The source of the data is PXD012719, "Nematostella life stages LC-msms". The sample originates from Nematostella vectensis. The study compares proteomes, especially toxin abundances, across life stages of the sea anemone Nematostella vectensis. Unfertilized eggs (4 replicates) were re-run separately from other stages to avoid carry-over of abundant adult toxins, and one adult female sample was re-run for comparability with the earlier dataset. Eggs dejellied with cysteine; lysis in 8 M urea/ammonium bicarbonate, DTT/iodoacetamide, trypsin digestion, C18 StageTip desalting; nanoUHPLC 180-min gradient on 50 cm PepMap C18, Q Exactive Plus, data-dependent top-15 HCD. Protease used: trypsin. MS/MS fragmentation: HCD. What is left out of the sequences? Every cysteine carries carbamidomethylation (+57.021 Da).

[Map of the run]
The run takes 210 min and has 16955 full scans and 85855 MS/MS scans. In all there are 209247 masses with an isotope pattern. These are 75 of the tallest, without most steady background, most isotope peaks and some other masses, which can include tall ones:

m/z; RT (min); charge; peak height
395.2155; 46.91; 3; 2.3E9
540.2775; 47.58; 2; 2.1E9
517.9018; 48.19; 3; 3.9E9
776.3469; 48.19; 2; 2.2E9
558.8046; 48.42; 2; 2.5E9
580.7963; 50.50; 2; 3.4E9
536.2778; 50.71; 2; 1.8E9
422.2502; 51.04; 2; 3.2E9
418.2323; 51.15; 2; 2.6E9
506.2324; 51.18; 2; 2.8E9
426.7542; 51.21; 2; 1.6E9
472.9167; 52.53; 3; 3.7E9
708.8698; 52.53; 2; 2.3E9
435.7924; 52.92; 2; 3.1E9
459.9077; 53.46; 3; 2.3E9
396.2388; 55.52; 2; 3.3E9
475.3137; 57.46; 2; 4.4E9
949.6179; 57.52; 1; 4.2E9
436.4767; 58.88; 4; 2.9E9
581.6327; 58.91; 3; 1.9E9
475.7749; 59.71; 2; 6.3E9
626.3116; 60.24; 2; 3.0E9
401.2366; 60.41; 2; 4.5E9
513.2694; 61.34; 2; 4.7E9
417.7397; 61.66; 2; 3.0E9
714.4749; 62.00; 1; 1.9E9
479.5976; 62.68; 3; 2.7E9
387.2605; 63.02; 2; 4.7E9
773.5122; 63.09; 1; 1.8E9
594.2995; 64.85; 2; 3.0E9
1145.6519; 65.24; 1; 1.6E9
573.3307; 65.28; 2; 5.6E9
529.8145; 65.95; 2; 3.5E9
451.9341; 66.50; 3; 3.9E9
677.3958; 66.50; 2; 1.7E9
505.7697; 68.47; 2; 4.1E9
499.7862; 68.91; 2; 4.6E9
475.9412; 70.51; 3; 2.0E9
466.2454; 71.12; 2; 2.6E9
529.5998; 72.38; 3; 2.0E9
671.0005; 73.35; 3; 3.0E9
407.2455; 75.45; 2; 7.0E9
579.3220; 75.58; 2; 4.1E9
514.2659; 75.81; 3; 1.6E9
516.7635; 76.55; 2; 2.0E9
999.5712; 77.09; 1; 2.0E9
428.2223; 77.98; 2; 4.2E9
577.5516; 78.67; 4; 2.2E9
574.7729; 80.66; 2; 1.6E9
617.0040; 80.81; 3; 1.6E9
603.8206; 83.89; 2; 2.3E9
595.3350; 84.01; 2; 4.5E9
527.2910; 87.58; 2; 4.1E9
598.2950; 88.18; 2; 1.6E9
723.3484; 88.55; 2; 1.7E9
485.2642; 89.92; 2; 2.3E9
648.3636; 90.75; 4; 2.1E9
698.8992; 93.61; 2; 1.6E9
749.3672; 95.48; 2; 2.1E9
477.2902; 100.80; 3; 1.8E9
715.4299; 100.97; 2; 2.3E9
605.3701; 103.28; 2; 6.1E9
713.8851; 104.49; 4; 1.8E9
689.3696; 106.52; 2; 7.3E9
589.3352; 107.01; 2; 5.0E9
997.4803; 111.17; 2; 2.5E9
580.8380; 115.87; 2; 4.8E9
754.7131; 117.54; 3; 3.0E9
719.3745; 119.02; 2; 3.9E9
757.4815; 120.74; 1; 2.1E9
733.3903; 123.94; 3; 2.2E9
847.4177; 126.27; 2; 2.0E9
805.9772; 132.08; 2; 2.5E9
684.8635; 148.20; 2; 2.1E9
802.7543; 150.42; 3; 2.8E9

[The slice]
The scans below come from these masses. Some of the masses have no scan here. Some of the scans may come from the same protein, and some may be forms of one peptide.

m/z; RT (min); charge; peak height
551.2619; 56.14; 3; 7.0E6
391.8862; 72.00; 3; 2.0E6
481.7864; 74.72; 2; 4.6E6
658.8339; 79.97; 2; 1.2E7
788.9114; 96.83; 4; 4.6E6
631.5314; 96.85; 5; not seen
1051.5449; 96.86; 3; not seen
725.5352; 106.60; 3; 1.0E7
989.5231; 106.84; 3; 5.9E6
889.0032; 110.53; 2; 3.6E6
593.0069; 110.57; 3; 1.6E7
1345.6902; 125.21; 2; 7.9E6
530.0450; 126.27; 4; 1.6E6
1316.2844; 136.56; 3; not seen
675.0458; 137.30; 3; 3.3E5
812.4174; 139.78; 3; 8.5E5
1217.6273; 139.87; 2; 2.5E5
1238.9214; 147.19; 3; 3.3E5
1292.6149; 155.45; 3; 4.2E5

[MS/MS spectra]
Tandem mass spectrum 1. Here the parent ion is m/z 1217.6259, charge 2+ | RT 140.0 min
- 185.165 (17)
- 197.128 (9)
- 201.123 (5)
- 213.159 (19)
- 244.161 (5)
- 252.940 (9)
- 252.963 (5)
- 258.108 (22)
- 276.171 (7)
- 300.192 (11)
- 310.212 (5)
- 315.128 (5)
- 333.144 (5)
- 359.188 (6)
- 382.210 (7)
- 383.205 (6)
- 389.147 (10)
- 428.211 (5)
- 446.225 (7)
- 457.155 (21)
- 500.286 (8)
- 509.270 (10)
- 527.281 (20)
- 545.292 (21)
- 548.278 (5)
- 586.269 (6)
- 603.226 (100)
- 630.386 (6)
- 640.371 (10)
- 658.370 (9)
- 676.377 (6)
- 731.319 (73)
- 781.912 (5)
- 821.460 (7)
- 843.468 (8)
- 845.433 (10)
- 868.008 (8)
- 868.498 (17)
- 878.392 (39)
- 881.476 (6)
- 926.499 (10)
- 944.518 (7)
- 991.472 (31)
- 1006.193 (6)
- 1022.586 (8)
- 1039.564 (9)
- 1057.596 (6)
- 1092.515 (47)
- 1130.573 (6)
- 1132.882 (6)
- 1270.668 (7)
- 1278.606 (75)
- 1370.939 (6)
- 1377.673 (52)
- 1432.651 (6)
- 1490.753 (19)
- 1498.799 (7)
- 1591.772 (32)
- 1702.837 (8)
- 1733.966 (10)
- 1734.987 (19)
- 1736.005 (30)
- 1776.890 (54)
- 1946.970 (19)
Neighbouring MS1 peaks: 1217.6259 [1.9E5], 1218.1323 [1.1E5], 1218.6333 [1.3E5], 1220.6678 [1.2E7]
First choice: VISSTGIGQTIVWTLFKPDEDQ (confidence 0.98)
Protein: GTP cyclohydrolase 1 feedback regulatory protein (NEMVEDRAFT_v1g194136, A7SW52)
Annotated peaks:
a2	185.17
int(IS)	201.12
b2	213.16
int(FK)	276.17
b3	300.19
int(PDED)	457.16
int(TIVW)	500.29
b6-H2O	527.28
b6	545.29
y5	603.23
a7	630.39
b7-H2O	640.37
b7	658.37
y6	731.32
b9	843.47
y7	878.39
b10-H2O	926.50
b10	944.52
y8	991.47
b11-H2O	1039.56
b11	1057.60
y9	1092.52
y10	1278.61
y11	1377.67
y12	1490.75
y13	1591.77
y14-NH3	1702.84
y15	1776.89
y17	1946.97

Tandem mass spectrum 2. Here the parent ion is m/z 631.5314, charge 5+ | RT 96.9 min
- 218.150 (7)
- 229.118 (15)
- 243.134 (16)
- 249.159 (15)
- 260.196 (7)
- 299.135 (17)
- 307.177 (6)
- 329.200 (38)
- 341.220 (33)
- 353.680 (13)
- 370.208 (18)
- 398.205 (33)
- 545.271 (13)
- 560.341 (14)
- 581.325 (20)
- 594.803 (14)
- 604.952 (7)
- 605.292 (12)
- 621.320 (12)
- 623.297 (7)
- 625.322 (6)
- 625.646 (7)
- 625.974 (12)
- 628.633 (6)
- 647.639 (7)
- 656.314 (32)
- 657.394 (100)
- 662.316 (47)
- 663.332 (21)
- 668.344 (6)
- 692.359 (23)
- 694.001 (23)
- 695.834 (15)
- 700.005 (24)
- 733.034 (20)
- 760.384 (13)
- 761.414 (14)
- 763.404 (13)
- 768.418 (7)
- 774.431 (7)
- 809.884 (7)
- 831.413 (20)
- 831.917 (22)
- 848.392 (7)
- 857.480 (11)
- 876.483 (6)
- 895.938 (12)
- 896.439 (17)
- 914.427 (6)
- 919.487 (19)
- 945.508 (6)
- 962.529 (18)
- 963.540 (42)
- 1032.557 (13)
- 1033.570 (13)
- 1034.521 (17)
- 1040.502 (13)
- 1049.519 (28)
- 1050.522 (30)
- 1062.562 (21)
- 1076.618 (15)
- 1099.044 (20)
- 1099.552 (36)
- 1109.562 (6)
First choice: TAVIDHISHDVSDLDQHTLVVAEPSNVIK as its M+1 isotope (confidence 0.90)
Protein: Dolichyl-diphosphooligosaccharide--protein glycosyltransferase 48 kDa subunit (NEMVEDRAFT_v1g186036, A7S5W3)
Annotated peaks:
y2	260.20
int(PSN)	299.14
y6 2+	329.20
int(PSNV)	398.21
b10 2+	545.27
y5	560.34
b11 2+	594.80
b17 3+	628.63
y6	657.39
b18 3+	662.32
b13 2+	695.83
b19 3+	700.01
b20 3+	733.03
y7-H2O	768.42
b15 2+	809.88
y8	857.48
y19 2+	1032.56
b19-H2O 2+	1040.50
b19 2+	1049.52
b20 2+	1099.04
b20 2+ 13C	1099.55

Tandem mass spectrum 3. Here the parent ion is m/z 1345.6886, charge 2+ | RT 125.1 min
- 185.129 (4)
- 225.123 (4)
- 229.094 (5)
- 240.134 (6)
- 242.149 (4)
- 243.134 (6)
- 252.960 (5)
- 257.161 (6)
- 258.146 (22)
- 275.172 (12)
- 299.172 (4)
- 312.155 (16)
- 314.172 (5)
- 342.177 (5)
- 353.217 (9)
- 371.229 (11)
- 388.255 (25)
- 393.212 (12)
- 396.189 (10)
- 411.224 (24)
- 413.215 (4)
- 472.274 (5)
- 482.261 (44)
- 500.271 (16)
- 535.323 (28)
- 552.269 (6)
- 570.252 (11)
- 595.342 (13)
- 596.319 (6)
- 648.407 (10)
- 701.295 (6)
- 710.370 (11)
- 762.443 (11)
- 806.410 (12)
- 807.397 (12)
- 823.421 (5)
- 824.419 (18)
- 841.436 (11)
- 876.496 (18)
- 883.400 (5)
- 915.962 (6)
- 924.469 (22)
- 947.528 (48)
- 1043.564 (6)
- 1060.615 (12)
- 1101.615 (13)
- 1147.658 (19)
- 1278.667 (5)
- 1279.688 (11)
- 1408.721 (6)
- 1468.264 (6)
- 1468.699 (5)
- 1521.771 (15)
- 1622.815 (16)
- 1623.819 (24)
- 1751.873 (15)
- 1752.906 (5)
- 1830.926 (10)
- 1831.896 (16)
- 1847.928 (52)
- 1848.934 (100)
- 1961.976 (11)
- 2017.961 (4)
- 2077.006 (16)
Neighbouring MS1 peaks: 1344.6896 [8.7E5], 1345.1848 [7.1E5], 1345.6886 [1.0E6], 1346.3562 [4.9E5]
First choice: no peptide assigned

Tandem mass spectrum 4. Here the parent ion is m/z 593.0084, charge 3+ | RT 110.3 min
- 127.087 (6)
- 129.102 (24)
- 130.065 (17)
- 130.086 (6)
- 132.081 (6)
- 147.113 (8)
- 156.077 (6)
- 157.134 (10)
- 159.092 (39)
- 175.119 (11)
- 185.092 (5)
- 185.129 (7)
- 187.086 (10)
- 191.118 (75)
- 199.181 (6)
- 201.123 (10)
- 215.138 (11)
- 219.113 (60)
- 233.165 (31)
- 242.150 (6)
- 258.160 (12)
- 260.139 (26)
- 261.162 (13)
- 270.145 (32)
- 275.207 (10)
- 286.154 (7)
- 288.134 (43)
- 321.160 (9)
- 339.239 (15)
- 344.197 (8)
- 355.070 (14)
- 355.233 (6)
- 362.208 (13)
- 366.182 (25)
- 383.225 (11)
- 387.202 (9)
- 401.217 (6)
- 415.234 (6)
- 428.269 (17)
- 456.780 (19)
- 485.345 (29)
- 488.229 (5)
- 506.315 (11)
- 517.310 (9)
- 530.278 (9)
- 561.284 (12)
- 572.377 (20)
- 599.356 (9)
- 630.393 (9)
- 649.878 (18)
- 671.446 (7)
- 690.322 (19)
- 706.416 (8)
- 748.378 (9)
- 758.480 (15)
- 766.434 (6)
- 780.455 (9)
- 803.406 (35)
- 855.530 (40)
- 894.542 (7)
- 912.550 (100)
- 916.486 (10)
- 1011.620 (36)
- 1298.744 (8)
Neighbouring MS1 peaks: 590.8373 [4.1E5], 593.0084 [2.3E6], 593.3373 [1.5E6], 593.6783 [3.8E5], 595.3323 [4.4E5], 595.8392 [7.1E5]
First choice: FAFITWVGPSVSPLKK (confidence 0.99)
Protein: Coactosin-like protein (NEMVEDRAFT_v1g170922, A7SI89)
Annotated peaks:
y1-H2O	129.10
y1-NH3	130.09
y1	147.11
imm W	159.09
int(PS)	185.09
a2	191.12
int(IT)	215.14
b2	219.11
int(FI-CO)	233.17
int(WV-CO)	258.16
int(TW-CO)	260.14
int(FI)	261.16
y2	275.21
int(WV)	286.15
int(TW)	288.13
int(PLK)	339.24
int(FIT-H2O)	344.20
int(FIT)	362.21
b3	366.18
int(TWV)	387.20
int(ITW)	401.22
y8 2+	428.27
y9 2+	456.78
y4	485.35
y10 2+	506.32
y5	572.38
y11 2+	599.36
y12 2+	649.88
y6	671.45
y13 2+	706.42
b6-H2O	748.38
y7	758.48
y8	855.53
y9-H2O	894.54
y9	912.55
y10	1011.62
y12	1298.74

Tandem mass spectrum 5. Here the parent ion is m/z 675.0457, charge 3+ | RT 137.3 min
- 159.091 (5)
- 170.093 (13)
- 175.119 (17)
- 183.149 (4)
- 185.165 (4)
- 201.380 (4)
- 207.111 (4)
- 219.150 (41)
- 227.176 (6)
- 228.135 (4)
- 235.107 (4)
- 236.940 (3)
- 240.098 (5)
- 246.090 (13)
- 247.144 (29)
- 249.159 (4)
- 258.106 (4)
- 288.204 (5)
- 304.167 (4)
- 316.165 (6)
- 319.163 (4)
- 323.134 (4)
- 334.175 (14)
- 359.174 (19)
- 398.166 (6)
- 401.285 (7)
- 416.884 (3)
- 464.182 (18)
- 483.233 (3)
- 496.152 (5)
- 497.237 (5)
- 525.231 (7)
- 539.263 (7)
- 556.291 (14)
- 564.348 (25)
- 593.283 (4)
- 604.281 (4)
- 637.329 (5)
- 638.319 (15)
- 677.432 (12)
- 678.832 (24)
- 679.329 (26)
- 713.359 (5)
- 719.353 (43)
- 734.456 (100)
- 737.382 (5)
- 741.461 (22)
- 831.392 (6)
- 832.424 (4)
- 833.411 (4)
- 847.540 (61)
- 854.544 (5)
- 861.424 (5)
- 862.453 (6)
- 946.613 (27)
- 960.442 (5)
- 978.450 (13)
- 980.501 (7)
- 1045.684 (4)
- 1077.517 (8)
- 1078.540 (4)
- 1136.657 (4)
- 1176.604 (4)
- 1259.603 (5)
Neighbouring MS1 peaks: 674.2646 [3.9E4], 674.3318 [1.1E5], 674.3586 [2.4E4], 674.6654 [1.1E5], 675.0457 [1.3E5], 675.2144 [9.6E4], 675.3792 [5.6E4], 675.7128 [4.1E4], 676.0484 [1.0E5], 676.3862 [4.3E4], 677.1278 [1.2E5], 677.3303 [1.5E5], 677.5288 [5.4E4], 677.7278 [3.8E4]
First choice: VFSSGSGVEQVVLGLYIIR (confidence 0.99)
Protein: U6 snRNA-associated Sm-like protein LSm8 (LSM8, A7RIQ2)
Annotated peaks:
y1	175.12
int(FS-CO)	207.11
a2	219.15
int(II)	227.18
int(QV)	228.14
int(FS)	235.11
b2	247.14
y2	288.20
b3-H2O	316.17
b3	334.18
y3	401.29
y4	564.35
b7-H2O	604.28
y5	677.43
y6	734.46
y7	847.54
y8	946.61
b10-H2O	960.44
b10	978.45
y9	1045.68
b11	1077.52
b12	1176.60

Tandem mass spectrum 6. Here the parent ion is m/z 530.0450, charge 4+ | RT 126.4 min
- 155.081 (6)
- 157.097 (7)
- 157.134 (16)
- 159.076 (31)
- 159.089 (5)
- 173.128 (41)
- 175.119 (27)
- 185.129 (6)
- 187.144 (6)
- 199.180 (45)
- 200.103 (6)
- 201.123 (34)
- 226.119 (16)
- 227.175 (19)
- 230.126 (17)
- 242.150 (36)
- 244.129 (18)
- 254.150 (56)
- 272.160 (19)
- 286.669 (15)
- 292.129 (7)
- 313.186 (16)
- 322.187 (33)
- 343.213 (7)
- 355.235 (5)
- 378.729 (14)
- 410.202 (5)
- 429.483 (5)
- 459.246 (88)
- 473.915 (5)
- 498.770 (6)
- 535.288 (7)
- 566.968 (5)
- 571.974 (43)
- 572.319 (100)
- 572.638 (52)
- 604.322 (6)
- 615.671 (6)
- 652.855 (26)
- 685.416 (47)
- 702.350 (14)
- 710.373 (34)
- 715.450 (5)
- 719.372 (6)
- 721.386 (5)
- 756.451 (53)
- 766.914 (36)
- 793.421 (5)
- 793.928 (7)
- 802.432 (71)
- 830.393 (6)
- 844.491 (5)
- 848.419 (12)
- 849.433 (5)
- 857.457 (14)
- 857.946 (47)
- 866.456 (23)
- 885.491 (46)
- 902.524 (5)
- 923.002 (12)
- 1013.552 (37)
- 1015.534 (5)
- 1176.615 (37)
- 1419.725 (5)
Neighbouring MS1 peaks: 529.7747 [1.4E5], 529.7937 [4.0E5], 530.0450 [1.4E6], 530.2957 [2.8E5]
First choice: no peptide assigned

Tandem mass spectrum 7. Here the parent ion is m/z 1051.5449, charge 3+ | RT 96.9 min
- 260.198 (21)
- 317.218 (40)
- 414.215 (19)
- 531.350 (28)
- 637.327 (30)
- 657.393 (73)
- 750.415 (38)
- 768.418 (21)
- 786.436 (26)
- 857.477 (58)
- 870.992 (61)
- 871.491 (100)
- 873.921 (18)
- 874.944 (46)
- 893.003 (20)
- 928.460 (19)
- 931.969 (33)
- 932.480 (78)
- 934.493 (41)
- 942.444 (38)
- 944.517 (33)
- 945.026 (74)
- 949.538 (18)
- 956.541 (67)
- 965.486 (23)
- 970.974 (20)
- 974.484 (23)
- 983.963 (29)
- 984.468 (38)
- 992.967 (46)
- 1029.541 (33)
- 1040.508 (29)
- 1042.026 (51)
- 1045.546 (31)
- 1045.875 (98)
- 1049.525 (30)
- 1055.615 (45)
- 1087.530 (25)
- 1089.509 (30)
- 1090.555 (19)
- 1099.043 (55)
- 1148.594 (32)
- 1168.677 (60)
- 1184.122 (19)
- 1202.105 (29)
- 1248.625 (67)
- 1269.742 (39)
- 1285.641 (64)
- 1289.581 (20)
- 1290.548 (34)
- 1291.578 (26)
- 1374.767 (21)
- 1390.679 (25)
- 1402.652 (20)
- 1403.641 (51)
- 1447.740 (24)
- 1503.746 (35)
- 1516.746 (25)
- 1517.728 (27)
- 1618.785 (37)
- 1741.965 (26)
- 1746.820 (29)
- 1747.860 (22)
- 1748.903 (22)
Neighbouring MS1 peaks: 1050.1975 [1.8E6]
First choice: TAVIDHISHDVSDLDQHTLVVAEPSNVIK (confidence 0.99)
Protein: Dolichyl-diphosphooligosaccharide--protein glycosyltransferase 48 kDa subunit (NEMVEDRAFT_v1g186036, A7S5W3)
Annotated peaks:
y2	260.20
b6	637.33
y6	657.39
b7	750.42
y7-H2O	768.42
y7	786.44
y8	857.48
b16 2+	873.92
b17 2+	942.44
y9	956.54
b18-H2O 2+	983.96
b18-NH3 2+	984.47
b18 2+	992.97
b19-H2O 2+	1040.51
prec-H2O 3+	1045.55
prec-NH3 3+	1045.88
b19 2+	1049.53
y10	1055.62
b20-NH3 2+	1090.56
b20 2+	1099.04
b21 2+	1148.59
y11	1168.68
b22 2+	1184.12
y22 2+	1202.11
b23 2+	1248.63
y12	1269.74
b13	1390.68
b14	1503.75
b15	1618.79
b16	1746.82

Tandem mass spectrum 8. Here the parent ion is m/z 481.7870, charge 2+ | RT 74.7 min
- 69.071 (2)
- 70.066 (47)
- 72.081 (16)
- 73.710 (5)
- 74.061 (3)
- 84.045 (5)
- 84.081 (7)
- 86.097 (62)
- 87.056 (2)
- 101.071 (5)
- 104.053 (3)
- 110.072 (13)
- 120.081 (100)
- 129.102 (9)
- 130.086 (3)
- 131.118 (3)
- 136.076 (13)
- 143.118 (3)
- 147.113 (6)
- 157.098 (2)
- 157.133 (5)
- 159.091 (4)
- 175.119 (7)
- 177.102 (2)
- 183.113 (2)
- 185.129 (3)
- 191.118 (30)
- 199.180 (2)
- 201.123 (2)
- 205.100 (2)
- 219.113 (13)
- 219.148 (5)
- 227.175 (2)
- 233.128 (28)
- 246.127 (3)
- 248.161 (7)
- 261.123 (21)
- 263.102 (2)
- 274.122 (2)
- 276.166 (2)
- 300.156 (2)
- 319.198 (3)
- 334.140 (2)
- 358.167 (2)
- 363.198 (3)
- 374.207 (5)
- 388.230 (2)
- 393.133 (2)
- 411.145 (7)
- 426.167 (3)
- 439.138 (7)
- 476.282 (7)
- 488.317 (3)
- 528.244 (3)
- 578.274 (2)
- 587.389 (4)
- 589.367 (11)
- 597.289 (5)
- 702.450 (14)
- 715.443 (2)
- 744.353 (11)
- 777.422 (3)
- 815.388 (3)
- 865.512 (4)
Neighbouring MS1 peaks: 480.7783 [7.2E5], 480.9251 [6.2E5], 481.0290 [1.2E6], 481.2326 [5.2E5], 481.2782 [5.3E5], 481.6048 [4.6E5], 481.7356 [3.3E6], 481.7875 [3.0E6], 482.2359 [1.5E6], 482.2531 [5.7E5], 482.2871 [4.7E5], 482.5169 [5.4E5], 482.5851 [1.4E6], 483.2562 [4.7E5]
First choice: PYILISTR (confidence 0.99)
Protein: GTP cyclohydrolase 1 feedback regulatory protein (NEMVEDRAFT_v1g194136, A7SW52)
Annotated peaks:
imm P	70.07
imm T	74.06
imm L/I	86.10
imm Y	136.08
y1	175.12
a2	233.13
b2	261.12
y2	276.17
y3	363.20
b3	374.21
y4	476.28
y5	589.37
y6	702.45
y7	865.51
Looks chimeric with: FAFDYATK (2+, m/z 481.73): y1 147.11, b2 219.11, y2 248.16, y3 319.20, y5 597.29, y6 744.35, y7 815.39

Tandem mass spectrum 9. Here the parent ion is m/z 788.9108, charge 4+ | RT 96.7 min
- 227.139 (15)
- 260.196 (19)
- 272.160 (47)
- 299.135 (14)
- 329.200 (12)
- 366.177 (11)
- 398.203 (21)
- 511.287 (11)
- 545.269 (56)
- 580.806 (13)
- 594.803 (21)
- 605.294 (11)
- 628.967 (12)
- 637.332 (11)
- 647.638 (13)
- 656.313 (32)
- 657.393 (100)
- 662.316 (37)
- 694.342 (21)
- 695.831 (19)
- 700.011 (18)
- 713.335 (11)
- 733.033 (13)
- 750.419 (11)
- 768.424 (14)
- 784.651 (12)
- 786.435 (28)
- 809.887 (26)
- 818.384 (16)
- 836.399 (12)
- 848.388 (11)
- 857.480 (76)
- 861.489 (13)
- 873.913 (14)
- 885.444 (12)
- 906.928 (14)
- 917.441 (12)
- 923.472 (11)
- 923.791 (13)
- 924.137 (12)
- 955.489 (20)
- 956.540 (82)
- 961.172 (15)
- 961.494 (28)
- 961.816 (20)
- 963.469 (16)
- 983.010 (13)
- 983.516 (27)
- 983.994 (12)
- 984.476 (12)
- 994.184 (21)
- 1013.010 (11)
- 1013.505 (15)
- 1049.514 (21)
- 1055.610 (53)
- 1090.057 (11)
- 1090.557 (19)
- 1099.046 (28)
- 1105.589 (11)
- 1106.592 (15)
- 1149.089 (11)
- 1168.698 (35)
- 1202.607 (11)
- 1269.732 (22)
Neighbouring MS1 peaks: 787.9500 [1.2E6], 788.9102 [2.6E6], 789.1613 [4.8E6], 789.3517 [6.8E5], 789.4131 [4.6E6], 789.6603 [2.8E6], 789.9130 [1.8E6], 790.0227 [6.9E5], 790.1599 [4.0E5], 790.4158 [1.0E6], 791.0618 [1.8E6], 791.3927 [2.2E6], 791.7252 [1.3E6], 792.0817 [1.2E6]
Same neutral mass as scan 7, in a different charge state and at about the same time. Shared peaks include that scan's y2, y6, y7, y8, y9, y10, y11 and y12.
First choice: TAVIDHISHDVSDLDQHTLVVAEPSNVIK (confidence 0.99)
Protein: Dolichyl-diphosphooligosaccharide--protein glycosyltransferase 48 kDa subunit (NEMVEDRAFT_v1g186036, A7S5W3)
Annotated peaks:
y2	260.20
b3	272.16
int(PSN)	299.14
y6 2+	329.20
int(IDH)	366.18
int(PSNV)	398.20
int(PSNVI)	511.29
b10 2+	545.27
b11 2+	594.80
b6	637.33
y6	657.39
b18 3+	662.32
b13 2+	695.83
b19 3+	700.01
b20 3+	733.03
b7	750.42
y7-H2O	768.42
prec-NH3 4+	784.65
y7	786.44
b15 2+	809.89
y8	857.48
b16 2+	873.91
y25 3+	923.47
y9	956.54
y18 2+	983.01
y18 2+ 13C	983.52
y27 3+	994.18
b19 2+	1049.51
y10	1055.61
y20 2+	1090.06
y20 2+ 13C	1090.56
b20 2+	1099.05
y11	1168.70
y12	1269.73

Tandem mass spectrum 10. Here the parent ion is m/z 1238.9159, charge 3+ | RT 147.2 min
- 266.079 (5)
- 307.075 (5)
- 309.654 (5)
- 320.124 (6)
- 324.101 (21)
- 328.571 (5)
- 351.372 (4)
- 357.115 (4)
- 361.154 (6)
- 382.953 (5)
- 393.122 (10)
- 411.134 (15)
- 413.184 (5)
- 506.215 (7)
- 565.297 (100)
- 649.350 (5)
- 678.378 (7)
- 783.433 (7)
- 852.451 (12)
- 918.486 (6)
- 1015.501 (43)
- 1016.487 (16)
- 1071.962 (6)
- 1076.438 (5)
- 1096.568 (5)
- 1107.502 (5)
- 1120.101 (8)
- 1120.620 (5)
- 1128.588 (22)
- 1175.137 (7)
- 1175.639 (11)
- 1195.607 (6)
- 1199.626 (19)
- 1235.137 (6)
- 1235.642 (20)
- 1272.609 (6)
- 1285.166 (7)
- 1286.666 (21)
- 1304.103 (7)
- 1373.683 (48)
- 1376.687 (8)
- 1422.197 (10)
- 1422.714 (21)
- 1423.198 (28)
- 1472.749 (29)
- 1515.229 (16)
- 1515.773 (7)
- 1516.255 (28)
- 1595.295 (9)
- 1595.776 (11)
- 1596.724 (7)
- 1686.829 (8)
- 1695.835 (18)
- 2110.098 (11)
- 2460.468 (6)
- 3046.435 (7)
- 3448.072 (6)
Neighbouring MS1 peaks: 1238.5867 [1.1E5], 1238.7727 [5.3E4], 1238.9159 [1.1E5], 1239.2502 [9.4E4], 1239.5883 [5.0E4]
First choice: YCSLCSVCDVACKPGGIVDVVSSAIYSSLPSFSK as its M+2 isotope (confidence 0.99)
Protein: Sarcoplasmic reticulum histidine-rich calcium-binding protein (NEMVEDRAFT_v1g232294, A7RUU1)
Annotated peaks:
b2	324.10
int(CSL)	361.15
b3-H2O	393.12
b3	411.13
b4-H2O	506.22
y5	565.30
y6	678.38
y8	852.45
y9	1015.50
y10	1128.59
y11	1199.63
y24 2+	1235.14
y24 2+ 13C	1235.64
y12	1286.67
y13	1373.68
y27 2+	1422.20
y14	1472.75
y29 2+	1515.23
y30 2+	1595.30
y16	1686.83
y21	2110.10

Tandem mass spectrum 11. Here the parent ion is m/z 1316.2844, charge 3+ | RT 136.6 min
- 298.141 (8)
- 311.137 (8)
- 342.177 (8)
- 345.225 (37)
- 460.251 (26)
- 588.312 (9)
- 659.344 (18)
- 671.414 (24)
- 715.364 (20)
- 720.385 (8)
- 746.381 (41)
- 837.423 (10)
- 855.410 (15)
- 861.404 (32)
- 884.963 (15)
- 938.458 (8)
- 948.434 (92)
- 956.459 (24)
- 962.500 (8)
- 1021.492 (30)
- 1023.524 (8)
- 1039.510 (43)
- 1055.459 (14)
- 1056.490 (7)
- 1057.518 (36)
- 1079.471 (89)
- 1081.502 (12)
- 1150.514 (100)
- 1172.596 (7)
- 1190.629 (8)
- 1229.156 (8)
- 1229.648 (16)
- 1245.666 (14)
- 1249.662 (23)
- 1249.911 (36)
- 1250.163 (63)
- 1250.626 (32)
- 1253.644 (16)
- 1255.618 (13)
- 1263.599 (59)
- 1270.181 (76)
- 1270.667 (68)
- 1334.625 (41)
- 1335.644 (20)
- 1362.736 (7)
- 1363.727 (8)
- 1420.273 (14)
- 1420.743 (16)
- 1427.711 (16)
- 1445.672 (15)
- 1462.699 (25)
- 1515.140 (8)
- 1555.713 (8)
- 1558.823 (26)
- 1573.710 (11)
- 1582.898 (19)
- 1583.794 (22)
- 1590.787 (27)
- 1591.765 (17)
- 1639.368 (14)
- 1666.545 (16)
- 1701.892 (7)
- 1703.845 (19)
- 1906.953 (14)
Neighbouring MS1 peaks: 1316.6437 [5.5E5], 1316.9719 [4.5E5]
First choice: ATGTPAEGGLTTPVQASDQEEAMLQQALAMSDSAQDIGR as its M+1 isotope (confidence 0.85) or something else (confidence 0.15)
Protein: 26S proteasome non-ATPase regulatory subunit 4 (NEMVEDRAFT_v1g236108, A7SYY2)
Annotated peaks:
int(PAE)	298.14
y3	345.23
y4	460.25
y5	588.31
y6	659.34
y7	746.38
b10-H2O	837.42
b10	855.41
y8	861.40
b11-H2O	938.46
y9	948.43
b11	956.46
b12-H2O	1039.51
b12	1057.52
y10	1079.47
y11	1150.51
b14	1253.64
y12	1263.60
y13	1334.63
y14-NH3	1445.67
y14	1462.70
y15-NH3	1573.71
y16	1703.85

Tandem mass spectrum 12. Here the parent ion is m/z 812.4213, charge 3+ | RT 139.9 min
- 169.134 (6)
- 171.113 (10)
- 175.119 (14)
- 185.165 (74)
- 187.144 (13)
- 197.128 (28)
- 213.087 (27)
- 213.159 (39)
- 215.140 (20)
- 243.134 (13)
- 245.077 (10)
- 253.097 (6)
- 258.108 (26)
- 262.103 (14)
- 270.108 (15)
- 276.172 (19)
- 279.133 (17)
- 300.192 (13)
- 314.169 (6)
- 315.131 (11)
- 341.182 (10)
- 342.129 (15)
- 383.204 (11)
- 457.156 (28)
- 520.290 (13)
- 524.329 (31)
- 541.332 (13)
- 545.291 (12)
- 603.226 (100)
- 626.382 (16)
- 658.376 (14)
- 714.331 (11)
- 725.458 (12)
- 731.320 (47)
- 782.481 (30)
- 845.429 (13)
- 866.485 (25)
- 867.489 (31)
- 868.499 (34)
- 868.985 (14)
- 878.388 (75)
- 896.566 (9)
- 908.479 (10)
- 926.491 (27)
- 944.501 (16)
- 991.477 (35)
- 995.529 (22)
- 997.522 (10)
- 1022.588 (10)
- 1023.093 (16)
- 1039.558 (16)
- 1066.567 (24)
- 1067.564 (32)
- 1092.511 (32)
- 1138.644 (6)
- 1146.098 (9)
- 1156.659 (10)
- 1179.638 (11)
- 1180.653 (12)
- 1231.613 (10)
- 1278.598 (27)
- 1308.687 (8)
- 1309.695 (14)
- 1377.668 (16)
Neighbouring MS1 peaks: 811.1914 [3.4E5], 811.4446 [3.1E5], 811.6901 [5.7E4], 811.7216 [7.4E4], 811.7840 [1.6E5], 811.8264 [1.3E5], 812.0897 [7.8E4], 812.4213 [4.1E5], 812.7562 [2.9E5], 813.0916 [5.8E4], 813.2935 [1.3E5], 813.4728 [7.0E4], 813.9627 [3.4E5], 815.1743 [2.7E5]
First choice: VISSTGIGQTIVWTLFKPDEDQ as its M+1 isotope (confidence 0.99)
Protein: GTP cyclohydrolase 1 feedback regulatory protein (NEMVEDRAFT_v1g194136, A7SW52)
Annotated peaks:
int(GI)	171.11
a2	185.17
int(TI-CO)	187.14
int(TI-H2O)	197.13
int(PD)	213.09
b2	213.16
int(TI)	215.14
y2-NH3	245.08
y2	262.10
int(FK)	276.17
b3	300.19
int(KPD)	341.18
int(PDE)	342.13
int(PDED)	457.16
b6	545.29
y5	603.23
b7	658.38
y6	731.32
y7	878.39
b10-H2O	926.49
b10	944.50
y8	991.48
y9	1092.51
b12-H2O	1138.64
b12	1156.66
y10	1278.60
y11	1377.67

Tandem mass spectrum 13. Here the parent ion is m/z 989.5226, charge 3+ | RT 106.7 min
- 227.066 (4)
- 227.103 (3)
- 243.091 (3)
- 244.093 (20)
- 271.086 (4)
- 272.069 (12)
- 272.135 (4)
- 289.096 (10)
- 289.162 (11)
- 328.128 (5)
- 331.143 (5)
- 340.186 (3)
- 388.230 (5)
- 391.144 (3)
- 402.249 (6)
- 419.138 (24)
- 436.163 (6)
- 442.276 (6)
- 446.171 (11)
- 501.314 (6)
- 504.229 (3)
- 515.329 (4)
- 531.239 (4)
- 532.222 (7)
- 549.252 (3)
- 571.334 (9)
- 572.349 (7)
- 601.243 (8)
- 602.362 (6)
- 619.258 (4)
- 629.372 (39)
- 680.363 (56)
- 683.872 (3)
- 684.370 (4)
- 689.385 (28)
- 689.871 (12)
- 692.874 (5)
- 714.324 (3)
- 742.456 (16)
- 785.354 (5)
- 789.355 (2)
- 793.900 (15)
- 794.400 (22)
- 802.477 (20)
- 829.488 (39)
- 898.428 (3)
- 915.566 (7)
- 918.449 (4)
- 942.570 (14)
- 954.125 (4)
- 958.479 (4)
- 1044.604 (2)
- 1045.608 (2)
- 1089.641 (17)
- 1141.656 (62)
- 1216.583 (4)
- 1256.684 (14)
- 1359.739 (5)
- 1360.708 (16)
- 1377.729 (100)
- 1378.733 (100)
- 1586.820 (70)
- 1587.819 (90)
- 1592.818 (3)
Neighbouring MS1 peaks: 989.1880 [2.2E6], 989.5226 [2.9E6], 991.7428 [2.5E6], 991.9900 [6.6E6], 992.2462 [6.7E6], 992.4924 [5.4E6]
First choice: not identified

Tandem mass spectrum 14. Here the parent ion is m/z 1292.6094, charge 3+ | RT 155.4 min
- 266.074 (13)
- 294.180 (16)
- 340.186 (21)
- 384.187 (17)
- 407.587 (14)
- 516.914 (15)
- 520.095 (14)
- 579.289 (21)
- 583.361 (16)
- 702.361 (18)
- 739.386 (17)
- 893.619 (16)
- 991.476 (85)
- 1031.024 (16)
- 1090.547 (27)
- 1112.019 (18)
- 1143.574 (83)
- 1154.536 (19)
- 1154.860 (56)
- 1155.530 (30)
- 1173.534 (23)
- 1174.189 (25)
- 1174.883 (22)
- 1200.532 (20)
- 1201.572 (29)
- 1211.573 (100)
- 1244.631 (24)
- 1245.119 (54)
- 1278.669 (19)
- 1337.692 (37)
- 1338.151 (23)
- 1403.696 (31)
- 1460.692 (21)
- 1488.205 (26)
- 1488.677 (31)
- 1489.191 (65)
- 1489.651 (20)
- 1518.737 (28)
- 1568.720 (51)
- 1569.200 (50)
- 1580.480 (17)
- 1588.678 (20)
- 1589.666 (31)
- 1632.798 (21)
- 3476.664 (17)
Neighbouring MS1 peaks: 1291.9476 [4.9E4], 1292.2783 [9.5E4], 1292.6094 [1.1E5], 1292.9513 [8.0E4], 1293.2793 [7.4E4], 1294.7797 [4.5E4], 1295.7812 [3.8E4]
First choice: LELGPTQCGDEWSDPELMALLDAELVHQFGNNFK as its M+2 isotope (confidence 0.90)
Protein: GTP cyclohydrolase 1 feedback regulatory protein (NEMVEDRAFT_v1g194136, A7SW52)
Annotated peaks:
y2	294.18
int(PEL)	340.19
int(GPTQ)	384.19
y5	579.29
y12 2+	702.36
b7	739.39
y8	991.48
y9	1090.55
y20 2+	1143.57
y31 3+	1173.53
b11	1200.53
y22 2+	1244.63
y12	1403.70
y26 2+	1488.21
y13	1518.74
b14	1588.68

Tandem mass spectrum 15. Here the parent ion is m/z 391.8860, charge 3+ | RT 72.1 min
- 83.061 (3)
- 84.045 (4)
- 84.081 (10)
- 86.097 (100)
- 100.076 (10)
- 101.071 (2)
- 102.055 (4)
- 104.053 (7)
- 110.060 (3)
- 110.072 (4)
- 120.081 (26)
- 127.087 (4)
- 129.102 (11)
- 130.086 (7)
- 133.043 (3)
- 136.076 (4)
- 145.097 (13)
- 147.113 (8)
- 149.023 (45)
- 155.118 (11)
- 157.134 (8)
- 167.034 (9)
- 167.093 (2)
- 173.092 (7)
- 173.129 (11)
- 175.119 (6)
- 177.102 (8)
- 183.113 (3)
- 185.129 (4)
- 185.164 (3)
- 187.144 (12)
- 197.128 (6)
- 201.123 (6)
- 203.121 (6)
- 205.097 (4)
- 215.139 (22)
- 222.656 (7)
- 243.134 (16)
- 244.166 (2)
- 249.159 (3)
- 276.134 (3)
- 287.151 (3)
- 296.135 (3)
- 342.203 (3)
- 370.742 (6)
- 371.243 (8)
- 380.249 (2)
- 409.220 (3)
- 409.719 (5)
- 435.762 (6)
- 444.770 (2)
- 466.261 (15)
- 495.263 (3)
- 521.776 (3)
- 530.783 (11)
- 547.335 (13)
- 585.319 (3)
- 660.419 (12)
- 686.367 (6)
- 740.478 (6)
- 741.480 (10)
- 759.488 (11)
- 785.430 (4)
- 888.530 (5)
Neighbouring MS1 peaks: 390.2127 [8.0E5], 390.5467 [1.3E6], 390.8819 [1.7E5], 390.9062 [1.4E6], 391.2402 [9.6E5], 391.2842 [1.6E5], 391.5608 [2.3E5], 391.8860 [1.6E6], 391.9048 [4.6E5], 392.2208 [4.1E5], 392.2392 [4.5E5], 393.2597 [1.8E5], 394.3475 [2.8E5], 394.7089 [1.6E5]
First choice: no peptide assigned

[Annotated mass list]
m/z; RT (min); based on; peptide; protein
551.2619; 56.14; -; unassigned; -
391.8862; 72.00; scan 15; unassigned; -
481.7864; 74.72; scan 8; PYILISTR; GTP cyclohydrolase 1 feedback regulatory protein (A7SW52)
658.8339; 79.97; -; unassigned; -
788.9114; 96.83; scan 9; TAVIDHISHDVSDLDQHTLVVAEPSNVIK; Dolichyl-diphosphooligosaccharide--protein glycosyltransferase 48 kDa subunit (A7S5W3)
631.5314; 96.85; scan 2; TAVIDHISHDVSDLDQHTLVVAEPSNVIK as its M+1 isotope; Dolichyl-diphosphooligosaccharide--protein glycosyltransferase 48 kDa subunit (A7S5W3)
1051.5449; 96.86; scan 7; TAVIDHISHDVSDLDQHTLVVAEPSNVIK; Dolichyl-diphosphooligosaccharide--protein glycosyltransferase 48 kDa subunit (A7S5W3)
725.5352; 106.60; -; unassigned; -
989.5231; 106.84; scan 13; unassigned; -
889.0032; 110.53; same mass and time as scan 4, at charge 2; FAFITWVGPSVSPLKK; Coactosin-like protein (A7SI89)
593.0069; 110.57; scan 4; FAFITWVGPSVSPLKK; Coactosin-like protein (A7SI89)
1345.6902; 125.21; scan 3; unassigned; -
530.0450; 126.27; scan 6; unassigned; -
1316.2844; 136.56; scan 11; ATGTPAEGGLTTPVQASDQEEAMLQQALAMSDSAQDIGR as its M+1 isotope; 26S proteasome non-ATPase regulatory subunit 4 (A7SYY2)
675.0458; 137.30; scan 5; VFSSGSGVEQVVLGLYIIR; LSM8
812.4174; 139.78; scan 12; VISSTGIGQTIVWTLFKPDEDQ as its M+1 isotope; GTP cyclohydrolase 1 feedback regulatory protein (A7SW52)
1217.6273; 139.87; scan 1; VISSTGIGQTIVWTLFKPDEDQ; GTP cyclohydrolase 1 feedback regulatory protein (A7SW52)
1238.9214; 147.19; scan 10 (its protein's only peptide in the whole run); YCSLCSVCDVACKPGGIVDVVSSAIYSSLPSFSK as its M+2 isotope; Sarcoplasmic reticulum histidine-rich calcium-binding protein (A7RUU1) (rests on one peptide)
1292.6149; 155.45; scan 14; LELGPTQCGDEWSDPELMALLDAELVHQFGNNFK as its M+2 isotope; GTP cyclohydrolase 1 feedback regulatory protein (A7SW52)

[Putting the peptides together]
- Scans 1, 8, 12 and 14: 3 peptides of GTP cyclohydrolase 1 feedback regulatory protein (NEMVEDRAFT_v1g194136, A7SW52). These scans cover residues 2-9, 12-45 and 67-88 of its 88 residues.